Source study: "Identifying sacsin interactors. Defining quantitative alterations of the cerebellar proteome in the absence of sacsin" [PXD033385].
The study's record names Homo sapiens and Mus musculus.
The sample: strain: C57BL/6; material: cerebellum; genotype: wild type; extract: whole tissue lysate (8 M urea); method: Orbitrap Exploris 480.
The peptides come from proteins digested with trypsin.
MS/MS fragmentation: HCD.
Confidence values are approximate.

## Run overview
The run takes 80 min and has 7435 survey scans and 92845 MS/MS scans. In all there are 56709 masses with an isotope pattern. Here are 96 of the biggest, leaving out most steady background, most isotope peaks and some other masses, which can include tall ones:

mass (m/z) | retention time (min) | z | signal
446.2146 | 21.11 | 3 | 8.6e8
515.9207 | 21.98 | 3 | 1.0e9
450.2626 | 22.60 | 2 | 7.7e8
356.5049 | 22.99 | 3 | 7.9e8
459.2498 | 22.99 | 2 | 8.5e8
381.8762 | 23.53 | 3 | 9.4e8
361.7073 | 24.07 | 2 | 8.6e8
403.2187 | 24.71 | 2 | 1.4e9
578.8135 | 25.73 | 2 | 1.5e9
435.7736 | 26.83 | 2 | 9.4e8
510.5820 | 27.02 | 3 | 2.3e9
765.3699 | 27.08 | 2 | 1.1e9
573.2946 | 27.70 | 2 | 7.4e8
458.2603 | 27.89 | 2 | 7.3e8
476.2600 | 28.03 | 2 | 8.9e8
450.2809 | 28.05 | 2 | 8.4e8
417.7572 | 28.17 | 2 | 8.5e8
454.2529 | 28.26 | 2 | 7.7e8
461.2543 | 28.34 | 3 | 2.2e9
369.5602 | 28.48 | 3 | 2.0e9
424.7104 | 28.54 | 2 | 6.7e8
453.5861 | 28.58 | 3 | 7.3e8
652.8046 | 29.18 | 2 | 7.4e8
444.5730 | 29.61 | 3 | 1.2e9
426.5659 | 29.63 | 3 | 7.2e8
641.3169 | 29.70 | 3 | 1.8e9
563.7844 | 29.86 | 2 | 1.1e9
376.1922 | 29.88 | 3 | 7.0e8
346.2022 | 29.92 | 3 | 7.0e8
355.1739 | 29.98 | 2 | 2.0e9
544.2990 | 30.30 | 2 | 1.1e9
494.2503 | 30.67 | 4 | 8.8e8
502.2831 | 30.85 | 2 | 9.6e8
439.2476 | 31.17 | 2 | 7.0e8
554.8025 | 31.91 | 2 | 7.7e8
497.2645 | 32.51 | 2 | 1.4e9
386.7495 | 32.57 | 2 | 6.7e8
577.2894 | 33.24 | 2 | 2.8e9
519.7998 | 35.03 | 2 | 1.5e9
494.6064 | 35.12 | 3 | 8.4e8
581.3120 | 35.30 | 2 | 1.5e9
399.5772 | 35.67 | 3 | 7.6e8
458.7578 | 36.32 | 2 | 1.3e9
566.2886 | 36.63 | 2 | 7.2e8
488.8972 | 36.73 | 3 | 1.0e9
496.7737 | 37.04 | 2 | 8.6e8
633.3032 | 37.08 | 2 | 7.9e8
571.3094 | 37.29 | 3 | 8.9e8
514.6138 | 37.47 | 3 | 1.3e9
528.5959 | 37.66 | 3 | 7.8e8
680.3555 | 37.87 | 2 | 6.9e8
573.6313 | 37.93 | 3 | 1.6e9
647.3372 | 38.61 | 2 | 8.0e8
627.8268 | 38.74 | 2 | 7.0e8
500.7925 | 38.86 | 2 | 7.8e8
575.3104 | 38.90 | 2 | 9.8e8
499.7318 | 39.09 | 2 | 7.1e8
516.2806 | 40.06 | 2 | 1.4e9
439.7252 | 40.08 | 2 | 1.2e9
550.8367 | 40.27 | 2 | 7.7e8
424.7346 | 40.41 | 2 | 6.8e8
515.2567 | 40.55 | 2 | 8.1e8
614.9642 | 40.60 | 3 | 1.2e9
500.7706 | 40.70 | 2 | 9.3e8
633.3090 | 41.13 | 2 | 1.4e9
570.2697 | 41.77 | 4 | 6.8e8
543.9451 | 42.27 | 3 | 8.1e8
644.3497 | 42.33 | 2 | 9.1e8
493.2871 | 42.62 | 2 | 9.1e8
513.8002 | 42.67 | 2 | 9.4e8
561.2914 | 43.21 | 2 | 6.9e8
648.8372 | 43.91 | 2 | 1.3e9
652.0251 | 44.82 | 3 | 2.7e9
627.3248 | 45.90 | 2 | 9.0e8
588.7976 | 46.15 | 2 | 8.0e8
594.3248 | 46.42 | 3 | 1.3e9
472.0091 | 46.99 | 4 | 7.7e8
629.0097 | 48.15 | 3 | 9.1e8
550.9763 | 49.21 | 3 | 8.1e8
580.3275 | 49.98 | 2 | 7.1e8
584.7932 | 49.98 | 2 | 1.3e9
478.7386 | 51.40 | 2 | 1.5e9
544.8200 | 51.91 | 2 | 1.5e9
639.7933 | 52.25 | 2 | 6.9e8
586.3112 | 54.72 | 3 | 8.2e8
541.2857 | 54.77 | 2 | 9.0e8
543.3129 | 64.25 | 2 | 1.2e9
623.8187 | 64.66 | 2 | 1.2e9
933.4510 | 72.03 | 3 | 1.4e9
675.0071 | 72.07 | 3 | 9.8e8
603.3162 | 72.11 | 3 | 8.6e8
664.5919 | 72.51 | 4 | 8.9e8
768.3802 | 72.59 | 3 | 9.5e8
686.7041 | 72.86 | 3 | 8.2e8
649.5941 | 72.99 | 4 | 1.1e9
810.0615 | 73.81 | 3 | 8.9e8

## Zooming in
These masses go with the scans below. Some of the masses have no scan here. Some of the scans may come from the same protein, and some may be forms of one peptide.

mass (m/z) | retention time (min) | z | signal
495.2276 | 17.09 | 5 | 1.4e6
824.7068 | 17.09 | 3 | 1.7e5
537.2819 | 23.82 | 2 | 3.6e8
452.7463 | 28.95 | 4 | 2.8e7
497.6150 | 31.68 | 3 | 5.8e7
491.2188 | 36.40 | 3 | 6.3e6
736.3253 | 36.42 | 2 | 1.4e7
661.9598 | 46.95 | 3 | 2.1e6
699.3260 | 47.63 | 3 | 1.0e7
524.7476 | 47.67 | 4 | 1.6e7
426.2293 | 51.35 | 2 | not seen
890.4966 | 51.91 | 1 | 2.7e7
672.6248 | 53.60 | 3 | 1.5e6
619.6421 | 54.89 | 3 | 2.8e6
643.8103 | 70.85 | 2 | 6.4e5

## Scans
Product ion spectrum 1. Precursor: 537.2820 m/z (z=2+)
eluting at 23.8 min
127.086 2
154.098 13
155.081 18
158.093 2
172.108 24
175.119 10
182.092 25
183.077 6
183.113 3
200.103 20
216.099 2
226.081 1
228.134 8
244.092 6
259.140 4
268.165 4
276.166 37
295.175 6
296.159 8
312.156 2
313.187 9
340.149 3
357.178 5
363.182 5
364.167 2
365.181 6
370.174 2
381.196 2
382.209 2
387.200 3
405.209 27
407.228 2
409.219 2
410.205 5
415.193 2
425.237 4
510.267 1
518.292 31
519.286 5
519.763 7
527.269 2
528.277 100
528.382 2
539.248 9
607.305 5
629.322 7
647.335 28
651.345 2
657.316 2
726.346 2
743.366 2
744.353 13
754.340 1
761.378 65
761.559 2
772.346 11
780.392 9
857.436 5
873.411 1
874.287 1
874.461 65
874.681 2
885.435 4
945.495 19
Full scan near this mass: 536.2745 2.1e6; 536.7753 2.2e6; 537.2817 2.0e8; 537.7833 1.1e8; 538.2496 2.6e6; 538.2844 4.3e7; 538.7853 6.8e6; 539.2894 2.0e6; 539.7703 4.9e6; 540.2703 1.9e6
Possible identities:
1) QALNEIETR (99%)
Protein: Syntaxin-1B (Stx1b, P61264)
Fragment assignments: y1-NH3 at 158.093, a2 at 172.108, y1 at 175.119, b2-H2O at 182.092, b2-NH3 at 183.077, b2 at 200.103, int NE-CO at 216.099, int NE-H2O at 226.081, int LN at 228.134, int NE at 244.092, y2-NH3 at 259.140, y2 at 276.166, b3-H2O at 295.175, b3-NH3 at 296.159, b3 at 313.187, int LNE at 357.178, y6²⁺ at 381.196, y3-H2O at 387.200, y3 at 405.209, b4-H2O at 409.219, b4-NH3 at 410.205, y4 at 518.292, p-H2O²⁺ at 528.277, b5-NH3 at 539.248, y5-H2O at 629.322, y5 at 647.335, b6-H2O at 651.345, y6-H2O at 743.366, y6-NH3 at 744.353, y6 at 761.378, b7-H2O at 780.392, y7-NH3 at 857.436, y7 at 874.461, y8 at 945.495

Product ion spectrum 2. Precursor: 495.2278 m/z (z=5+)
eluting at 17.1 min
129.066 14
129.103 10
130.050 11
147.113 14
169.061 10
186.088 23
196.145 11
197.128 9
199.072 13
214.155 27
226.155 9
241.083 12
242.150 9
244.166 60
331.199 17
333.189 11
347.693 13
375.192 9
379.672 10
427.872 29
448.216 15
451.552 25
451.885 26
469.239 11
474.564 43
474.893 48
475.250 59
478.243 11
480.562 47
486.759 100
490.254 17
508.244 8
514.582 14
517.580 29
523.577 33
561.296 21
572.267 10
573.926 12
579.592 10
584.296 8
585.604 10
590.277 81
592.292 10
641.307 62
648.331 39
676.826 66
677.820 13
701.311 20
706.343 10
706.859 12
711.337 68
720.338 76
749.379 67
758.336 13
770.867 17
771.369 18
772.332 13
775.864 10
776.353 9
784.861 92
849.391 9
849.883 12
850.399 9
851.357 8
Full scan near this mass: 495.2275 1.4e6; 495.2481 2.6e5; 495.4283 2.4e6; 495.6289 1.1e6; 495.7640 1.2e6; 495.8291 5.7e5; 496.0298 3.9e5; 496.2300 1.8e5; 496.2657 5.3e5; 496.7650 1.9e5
Possible identities:
1) TRWLHSGRGDDASEEGQN[+0.9840]GSSPK (90%)
Protein: Alpha-adducin (Add1, Q9QYC0)
Fragment assignments: y1-H2O at 129.103, y1 at 147.113, int GQ at 186.088, y2-H2O at 226.155, y2 at 244.166, y3 at 331.199, b5²⁺ at 347.693, y8-NH3²⁺ at 379.672, b11³⁺ at 427.872, b12³⁺ at 451.552, b12³⁺ M+1 at 451.885, y5 at 475.250, b13³⁺ at 480.562, b14³⁺ at 523.577, y6-H2O at 572.267, b16³⁺ at 585.604, y6 at 590.277, b11²⁺ at 641.307, b12²⁺ at 676.826, y7-NH3 at 701.311, b13-H2O²⁺ at 711.337, b13²⁺ at 720.338, y8-NH3 at 758.336, b14-H2O²⁺ at 775.864, b14-NH3²⁺ at 776.353, b14²⁺ at 784.861, b15²⁺ at 849.391

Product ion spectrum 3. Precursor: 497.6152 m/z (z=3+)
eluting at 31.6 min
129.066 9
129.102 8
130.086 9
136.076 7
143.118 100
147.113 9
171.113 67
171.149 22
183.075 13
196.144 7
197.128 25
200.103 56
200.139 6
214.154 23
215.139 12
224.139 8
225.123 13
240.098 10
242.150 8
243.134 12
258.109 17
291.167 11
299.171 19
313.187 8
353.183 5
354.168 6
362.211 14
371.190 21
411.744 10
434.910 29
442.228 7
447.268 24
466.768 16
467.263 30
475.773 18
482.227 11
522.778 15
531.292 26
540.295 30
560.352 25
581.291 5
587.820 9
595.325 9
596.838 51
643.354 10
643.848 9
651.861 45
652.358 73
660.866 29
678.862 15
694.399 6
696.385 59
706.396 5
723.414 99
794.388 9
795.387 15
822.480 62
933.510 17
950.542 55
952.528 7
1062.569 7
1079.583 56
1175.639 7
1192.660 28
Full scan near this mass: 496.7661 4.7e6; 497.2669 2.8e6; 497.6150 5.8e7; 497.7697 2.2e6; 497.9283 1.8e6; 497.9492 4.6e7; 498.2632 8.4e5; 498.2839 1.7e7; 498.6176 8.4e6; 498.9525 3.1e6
Possible identities:
1) VAQLEQVYIRGSK (99%)
Protein: Small nuclear ribonucleoprotein Sm D3 (Snrpd3, P62320)
Fragment assignments: y1-H2O at 129.102, y1-NH3 at 130.086, immonium Y at 136.076, a2 at 143.118, y1 at 147.113, b2 at 171.113, int AQ at 200.103, int QL-CO at 214.154, int LE-CO at 215.139, y4²⁺ at 224.139, int LE-H2O at 225.123, int EQ-H2O at 240.098, int QL at 242.150, int LE at 243.134, int EQ at 258.109, y3 at 291.167, b3 at 299.171, int AQL at 313.187, int QLE-H2O at 353.183, y6²⁺ at 362.211, int QLE at 371.190, y7²⁺ at 411.744, int AQLE at 442.228, y4 at 447.268, y8-H2O²⁺ at 466.768, y8-NH3²⁺ at 467.263, y8²⁺ at 475.773, y9-H2O²⁺ at 531.292, y9²⁺ at 540.295, y5 at 560.352, y10²⁺ at 596.838, y11-H2O²⁺ at 651.861, y11-NH3²⁺ at 652.358, y11²⁺ at 660.866, y12²⁺ at 696.385, y6 at 723.414, y7 at 822.480, y8-NH3 at 933.510, y8 at 950.542, y9 at 1079.583, y10-NH3 at 1175.639, y10 at 1192.660

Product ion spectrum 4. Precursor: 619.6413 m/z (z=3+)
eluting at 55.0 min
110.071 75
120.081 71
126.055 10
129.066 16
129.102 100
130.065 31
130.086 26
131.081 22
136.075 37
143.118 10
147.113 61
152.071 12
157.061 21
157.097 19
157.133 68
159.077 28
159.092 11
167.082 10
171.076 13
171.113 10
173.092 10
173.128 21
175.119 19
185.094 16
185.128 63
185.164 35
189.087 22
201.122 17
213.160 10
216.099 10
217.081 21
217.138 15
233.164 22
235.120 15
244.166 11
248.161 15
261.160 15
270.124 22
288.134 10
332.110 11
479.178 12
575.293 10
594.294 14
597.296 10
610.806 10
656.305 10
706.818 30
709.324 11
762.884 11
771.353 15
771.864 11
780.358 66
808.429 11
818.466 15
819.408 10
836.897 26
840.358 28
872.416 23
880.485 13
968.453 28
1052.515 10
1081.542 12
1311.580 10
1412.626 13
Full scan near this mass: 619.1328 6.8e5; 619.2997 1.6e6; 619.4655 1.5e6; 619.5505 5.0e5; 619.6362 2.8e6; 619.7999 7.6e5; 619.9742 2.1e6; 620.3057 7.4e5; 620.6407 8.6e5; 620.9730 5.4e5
Possible identities:
1) LAIFTDDIKMDSQMTK (99%)
Protein: Syntaxin-1B (Stx1b, P61264)
Fragment assignments: immonium F at 120.081, y1-H2O at 129.102, y1-NH3 at 130.086, y1 at 147.113, a2 at 157.133, b2 at 185.128, int TD-CO at 189.087, int SQ at 216.099, int TD at 217.081, int IF-CO at 233.164, y2 at 248.161, int IF at 261.160, int TDD at 332.110, int FTDD at 479.178, y5 at 594.294, y11²⁺ at 656.305, y12²⁺ at 706.818, y6 at 709.324, y13-H2O²⁺ at 771.353, y13²⁺ at 780.358, y14²⁺ at 836.897, y7 at 840.358, y15²⁺ at 872.416, y8 at 968.453, y9 at 1081.542, y11 at 1311.580, y12 at 1412.626

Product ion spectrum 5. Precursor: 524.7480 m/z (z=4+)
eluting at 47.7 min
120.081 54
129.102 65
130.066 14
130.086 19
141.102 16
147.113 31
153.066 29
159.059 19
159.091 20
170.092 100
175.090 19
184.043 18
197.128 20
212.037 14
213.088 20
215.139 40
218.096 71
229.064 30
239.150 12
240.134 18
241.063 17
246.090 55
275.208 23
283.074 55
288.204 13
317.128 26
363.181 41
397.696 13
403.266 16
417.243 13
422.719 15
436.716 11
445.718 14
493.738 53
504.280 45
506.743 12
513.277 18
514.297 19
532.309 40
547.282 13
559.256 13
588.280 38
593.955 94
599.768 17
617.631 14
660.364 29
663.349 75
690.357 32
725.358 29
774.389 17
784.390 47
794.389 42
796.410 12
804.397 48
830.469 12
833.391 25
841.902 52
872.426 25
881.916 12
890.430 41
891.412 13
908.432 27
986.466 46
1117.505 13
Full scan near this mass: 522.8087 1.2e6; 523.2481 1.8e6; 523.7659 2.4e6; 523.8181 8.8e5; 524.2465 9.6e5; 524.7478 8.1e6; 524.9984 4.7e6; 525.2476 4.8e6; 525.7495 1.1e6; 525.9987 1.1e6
Possible identities:
1) NMAPDLRQDFNMMEQKK (99%)
Protein: Alpha-adducin (Add1, Q9QYC0)
Fragment assignments: immonium F at 120.081, y1-H2O at 129.102, y1-NH3 at 130.086, y1 at 147.113, int PD at 213.088, a2 at 218.096, b2-NH3 at 229.064, b2 at 246.090, y2 at 275.208, b3 at 317.128, y6²⁺ at 397.696, y3 at 403.266, y7-H2O²⁺ at 445.718, int DLRQ at 513.277, y4-H2O at 514.297, y4 at 532.309, y14³⁺ at 593.955, y15³⁺ at 617.631, y5 at 663.349, int PDLRQD at 725.358, y12²⁺ at 784.390, y6 at 794.389, y13-NH3²⁺ at 833.391, y13²⁺ at 841.902, y14-NH3²⁺ at 881.916, y14²⁺ at 890.430, y7-NH3 at 891.412, y7 at 908.432

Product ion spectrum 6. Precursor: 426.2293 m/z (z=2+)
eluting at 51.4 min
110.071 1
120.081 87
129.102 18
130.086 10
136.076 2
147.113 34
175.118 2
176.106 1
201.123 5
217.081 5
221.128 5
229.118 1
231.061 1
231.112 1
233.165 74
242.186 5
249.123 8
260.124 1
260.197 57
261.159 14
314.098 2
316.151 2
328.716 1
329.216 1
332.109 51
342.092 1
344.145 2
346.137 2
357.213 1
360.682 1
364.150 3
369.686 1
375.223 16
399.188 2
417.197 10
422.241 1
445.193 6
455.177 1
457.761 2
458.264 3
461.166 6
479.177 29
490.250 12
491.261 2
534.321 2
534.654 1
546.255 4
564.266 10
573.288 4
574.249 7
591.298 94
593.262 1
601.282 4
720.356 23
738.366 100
Possible identities:
1) IFTDDIK (99%)
Protein: Syntaxin-1B (Stx1b, P61264)
Fragment assignments: immonium F at 120.081, y1-H2O at 129.102, y1-NH3 at 130.086, y1 at 147.113, int DI-CO at 201.123, int TD at 217.081, int FT-CO at 221.128, int DI at 229.118, int DD at 231.061, int FT-H2O at 231.112, a2 at 233.165, y2-H2O at 242.186, int FT at 249.123, y2 at 260.197, b2 at 261.159, int TDD-H2O at 314.098, int TDD at 332.109, int DDI at 344.145, int FTD-H2O at 346.137, y3-H2O at 357.213, y6-H2O²⁺ at 360.682, int FTD at 364.150, y6²⁺ at 369.686, y3 at 375.223, int TDDI at 445.193, int FTDD at 479.177, y4 at 490.250, y5-H2O at 573.288, b5-H2O at 574.249, y5 at 591.298, y6-H2O at 720.356, y6 at 738.366

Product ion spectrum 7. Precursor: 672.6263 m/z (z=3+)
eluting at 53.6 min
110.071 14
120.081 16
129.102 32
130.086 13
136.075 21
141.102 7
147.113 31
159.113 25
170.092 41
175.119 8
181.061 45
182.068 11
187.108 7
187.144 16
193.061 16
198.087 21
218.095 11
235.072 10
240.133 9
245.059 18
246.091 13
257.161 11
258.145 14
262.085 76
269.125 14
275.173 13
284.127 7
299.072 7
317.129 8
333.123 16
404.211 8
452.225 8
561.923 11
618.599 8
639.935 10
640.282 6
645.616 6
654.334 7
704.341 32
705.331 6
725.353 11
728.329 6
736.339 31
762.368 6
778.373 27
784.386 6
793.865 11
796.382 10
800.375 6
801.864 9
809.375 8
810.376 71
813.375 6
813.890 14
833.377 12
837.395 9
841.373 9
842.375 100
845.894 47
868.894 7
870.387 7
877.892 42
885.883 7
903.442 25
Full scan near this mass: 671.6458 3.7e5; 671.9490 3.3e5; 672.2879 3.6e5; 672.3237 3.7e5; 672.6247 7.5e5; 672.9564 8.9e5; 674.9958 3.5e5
Possible identities:
1) NM[+15.9949]APDLRQDFNM[+31.9898]MEQK (50%)
2) NM[+15.9949]APDLRQDFNMM[+31.9898]EQK (35%)
Positional isomers that this scan does not fully resolve.
Protein: Alpha-adducin (Add1, Q9QYC0)
Fragment assignments for the first candidate: immonium F at 120.081, y1-H2O at 129.102, y1-NH3 at 130.086, y1 at 147.113, b2-CH4SO at 198.087, b2-NH3 at 245.059, y2-H2O at 257.161, y2-NH3 at 258.145, b2 at 262.085, b3-CH4SO at 269.125, y2 at 275.173, b3 at 333.123, y3 at 404.211, y13³⁺ at 561.923, b6-H2O at 640.282, int PDLRQD at 725.353, y11²⁺ at 736.339, y12²⁺ at 793.865, b7-H2O at 796.382, y13-H2O²⁺ at 833.377, y13²⁺ at 842.375, y14-H2O²⁺ at 868.894, y14²⁺ at 877.892

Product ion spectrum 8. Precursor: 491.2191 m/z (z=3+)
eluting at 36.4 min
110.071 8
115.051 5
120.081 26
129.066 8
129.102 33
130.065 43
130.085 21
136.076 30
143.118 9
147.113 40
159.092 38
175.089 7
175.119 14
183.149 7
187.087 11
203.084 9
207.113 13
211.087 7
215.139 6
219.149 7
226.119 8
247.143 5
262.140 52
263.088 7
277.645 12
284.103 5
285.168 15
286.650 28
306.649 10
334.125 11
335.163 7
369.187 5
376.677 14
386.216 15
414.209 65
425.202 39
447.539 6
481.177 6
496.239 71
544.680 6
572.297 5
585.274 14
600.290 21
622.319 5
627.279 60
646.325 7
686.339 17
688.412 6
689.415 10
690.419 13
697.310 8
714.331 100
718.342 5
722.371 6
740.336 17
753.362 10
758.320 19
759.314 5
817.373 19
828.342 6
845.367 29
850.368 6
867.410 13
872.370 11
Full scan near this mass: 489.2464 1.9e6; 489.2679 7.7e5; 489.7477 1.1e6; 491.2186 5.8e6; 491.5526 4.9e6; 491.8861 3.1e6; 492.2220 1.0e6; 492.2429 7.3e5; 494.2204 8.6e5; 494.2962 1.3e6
Possible identities:
1) RQEWNMMAYDK (99%)
Protein: Actin-binding protein WASF3 (Wasf3, Q8VHI6)
Fragment assignments: y1-H2O at 129.102, y1-NH3 at 130.085, immonium Y at 136.076, y1 at 147.113, immonium W at 159.092, int MA-CO at 175.089, int MA at 203.084, y2 at 262.140, int MM at 263.088, b2 at 285.168, int MMA at 334.125, a3 at 386.216, b3 at 414.209, y3 at 425.202, int MAYD at 481.177, y4 at 496.239, a4 at 572.297, b4 at 600.290, y5 at 627.279, a5 at 686.339, b5-NH3 at 697.310, b5 at 714.331, y6 at 758.320, a6 at 817.373, b6-NH3 at 828.342, b6 at 845.367, y7 at 872.370

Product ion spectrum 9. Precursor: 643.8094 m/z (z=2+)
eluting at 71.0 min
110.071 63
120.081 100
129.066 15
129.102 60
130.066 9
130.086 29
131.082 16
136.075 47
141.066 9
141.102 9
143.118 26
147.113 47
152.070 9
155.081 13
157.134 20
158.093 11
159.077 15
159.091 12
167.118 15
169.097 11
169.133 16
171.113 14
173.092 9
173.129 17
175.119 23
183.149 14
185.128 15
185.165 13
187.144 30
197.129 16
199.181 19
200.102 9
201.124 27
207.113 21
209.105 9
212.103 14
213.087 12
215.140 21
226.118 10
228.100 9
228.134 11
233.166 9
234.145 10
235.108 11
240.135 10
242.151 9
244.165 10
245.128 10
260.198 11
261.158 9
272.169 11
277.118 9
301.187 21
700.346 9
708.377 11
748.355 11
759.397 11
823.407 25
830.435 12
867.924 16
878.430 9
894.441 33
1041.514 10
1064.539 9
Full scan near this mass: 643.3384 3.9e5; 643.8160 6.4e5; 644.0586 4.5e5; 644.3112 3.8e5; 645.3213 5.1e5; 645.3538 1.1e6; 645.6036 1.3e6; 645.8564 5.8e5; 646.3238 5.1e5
Possible identities:
1) ASSFADMM[+15.9949]GILK (50%)
2) ASSFADM[+15.9949]MGILK (50%)
Positional isomers that this scan does not fully resolve.
Protein: Mitochondrial fission regulator 1-like (Mtfr1l, Q9CWE0)
Fragment assignments for the first candidate: immonium F at 120.081, y1-H2O at 129.102, y1-NH3 at 130.086, a2 at 131.082, b2-H2O at 141.066, y1 at 147.113, b2 at 159.077, b3-H2O at 228.100, y2 at 260.198, y6 at 708.377, y7 at 823.407, y8 at 894.441, y9 at 1041.514, y10-CH4SO at 1064.539

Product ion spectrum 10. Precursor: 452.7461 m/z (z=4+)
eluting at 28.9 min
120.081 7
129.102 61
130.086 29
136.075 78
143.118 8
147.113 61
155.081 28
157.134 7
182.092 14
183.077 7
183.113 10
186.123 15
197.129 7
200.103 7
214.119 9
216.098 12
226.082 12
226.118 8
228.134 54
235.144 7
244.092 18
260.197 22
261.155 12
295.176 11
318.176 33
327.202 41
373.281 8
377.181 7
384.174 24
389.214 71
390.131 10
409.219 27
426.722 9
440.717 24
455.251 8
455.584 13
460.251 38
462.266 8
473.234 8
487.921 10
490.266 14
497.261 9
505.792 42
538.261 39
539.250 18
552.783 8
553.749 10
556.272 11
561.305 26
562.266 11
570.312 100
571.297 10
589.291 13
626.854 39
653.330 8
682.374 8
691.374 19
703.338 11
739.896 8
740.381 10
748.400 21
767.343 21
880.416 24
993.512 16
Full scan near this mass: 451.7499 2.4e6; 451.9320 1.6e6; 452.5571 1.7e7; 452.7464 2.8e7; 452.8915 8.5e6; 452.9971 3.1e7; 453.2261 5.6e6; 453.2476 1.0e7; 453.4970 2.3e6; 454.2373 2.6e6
Possible identities:
1) QALNEIETRHNEIIK (99%)
Protein: Syntaxin-1B (Stx1b, P61264)
Fragment assignments: y1-H2O at 129.102, y1-NH3 at 130.086, y1 at 147.113, b2-H2O at 182.092, b2-NH3 at 183.077, b2 at 200.103, y2 at 260.197, b3-H2O at 295.176, y3 at 373.281, b4-H2O at 409.219, y8²⁺ at 505.792, b5-H2O at 538.261, b5-NH3 at 539.250, b5 at 556.272, y9-H2O²⁺ at 561.305, y9²⁺ at 570.312, y10²⁺ at 626.854, y11-H2O²⁺ at 682.374, y11²⁺ at 691.374, y12²⁺ at 748.400
Looks chimeric with: INVYYNEAAGNK (3+), giving b2 at 228.134, y2 at 261.155, y3 at 318.176, b3 at 327.202, y4 at 389.214, y5 at 460.251, b4 at 490.266, y6 at 589.291, b5 at 653.330, y7 at 703.338

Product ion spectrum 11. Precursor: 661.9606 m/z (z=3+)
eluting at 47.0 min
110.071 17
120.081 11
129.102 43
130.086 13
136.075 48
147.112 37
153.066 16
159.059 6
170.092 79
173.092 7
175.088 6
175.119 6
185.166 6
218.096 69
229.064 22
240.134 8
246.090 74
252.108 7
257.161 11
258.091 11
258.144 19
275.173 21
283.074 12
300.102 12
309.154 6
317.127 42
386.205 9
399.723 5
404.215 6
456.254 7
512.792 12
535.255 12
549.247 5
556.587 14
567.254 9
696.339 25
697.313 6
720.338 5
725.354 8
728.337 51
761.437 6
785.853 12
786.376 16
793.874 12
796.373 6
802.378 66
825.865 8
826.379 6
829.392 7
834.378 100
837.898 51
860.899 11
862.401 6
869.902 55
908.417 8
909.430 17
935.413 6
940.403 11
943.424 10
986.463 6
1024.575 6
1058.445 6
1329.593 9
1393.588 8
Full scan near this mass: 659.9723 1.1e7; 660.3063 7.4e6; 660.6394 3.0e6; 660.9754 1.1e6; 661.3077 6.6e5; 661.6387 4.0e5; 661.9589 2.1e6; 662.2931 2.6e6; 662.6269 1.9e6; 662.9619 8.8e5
Relative to scan 5, this peptide measures about 112.10 Da lighter. Recurring here: scan 5's b2, b3 and y1. Shifted by that mass, divided by the ion's charge: that scan's y12²⁺ to 728.337 (y11²⁺ here), y13²⁺ to 785.853 (y12²⁺ here), y14²⁺ to 834.378 (y13²⁺ here), y14³⁺ to 556.587 (y13³⁺ here).
Possible identities:
1) NMAPDLRQDFNM[+15.9949]MEQK (98%)
Protein: Alpha-adducin (Add1, Q9QYC0)
Fragment assignments: immonium F at 120.081, y1-H2O at 129.102, y1-NH3 at 130.086, y1 at 147.112, a2 at 218.096, b2-NH3 at 229.064, b2 at 246.090, y2-H2O at 257.161, y2-NH3 at 258.144, y2 at 275.173, b3-NH3 at 300.102, b3 at 317.127, y3-H2O at 386.205, y3 at 404.215, y4 at 535.255, y13³⁺ at 556.587, y11-CH4SO²⁺ at 696.339, int PDLRQD at 725.354, y11²⁺ at 728.337, y12²⁺ at 785.853, y13-CH4SO²⁺ at 802.378, y13-NH3²⁺ at 825.865, y13²⁺ at 834.378, y14-CH4SO²⁺ at 837.898, y14-H2O²⁺ at 860.899, y14²⁺ at 869.902, b8-NH3 at 909.430, y15²⁺ at 935.413

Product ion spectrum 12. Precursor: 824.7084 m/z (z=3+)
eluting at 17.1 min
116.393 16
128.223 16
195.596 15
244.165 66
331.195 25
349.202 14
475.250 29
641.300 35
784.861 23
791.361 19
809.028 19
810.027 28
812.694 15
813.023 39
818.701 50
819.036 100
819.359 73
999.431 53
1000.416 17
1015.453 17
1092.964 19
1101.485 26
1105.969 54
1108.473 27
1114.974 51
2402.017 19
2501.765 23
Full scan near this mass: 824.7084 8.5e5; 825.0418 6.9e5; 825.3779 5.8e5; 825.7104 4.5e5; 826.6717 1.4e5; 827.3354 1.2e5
Same neutral mass as scan 2, at another charge and at about the same time. Shared peaks include that scan's b11²⁺, b14²⁺, y2, y3 and y5.
Possible identities:
1) TRWLHSGRGDDASEEGQN[+0.9840]GSSPK (60%)
Protein: Alpha-adducin (Add1, Q9QYC0), if the peptide is right
Fragment assignments: y2 at 244.165, y3 at 331.195, y5 at 475.250, b11²⁺ at 641.300, b14²⁺ at 784.861, p-H2O³⁺ at 818.701, p-NH3³⁺ at 819.036, b18²⁺ at 999.431, b21-H2O²⁺ at 1105.969, b21²⁺ at 1114.974

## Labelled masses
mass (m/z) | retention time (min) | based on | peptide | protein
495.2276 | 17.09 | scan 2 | TRWLHSGRGDDASEEGQN[+0.9840]GSSPK | Add1
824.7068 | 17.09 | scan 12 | TRWLHSGRGDDASEEGQN[+0.9840]GSSPK (uncertain) | Add1, if the peptide is right
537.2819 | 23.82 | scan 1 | QALNEIETR | Stx1b
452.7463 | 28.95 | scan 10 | QALNEIETRHNEIIK | Stx1b
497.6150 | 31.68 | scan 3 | VAQLEQVYIRGSK | Snrpd3
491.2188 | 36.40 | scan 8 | RQEWNMMAYDK | Wasf3
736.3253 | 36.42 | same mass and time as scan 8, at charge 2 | RQEWNMMAYDK | Wasf3
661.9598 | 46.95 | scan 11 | NMAPDLRQDFNM[+15.9949]MEQK | Add1
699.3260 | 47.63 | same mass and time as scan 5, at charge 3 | NMAPDLRQDFNMMEQKK | Add1
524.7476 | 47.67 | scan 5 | NMAPDLRQDFNMMEQKK | Add1
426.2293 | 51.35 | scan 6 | IFTDDIK | Stx1b
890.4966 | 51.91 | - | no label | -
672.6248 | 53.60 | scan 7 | NM[+15.9949]APDLRQDFNM[+31.9898]MEQK (site uncertain) | Add1
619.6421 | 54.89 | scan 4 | LAIFTDDIKMDSQMTK | Stx1b
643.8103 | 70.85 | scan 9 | ASSFADMM[+15.9949]GILK (site uncertain) | Mtfr1l

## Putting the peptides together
- Scans 1, 4, 6 and 10: 4 peptides of Syntaxin-1B (Stx1b, P61264). These scans cover residues 173-203 of its 288 residues.
- Scans 2, 5, 7 and 11: 3 peptides of Alpha-adducin (Add1, Q9QYC0). These scans cover residues 40-56 and 445-467 of its 735 residues. Scan 12 may belong here too.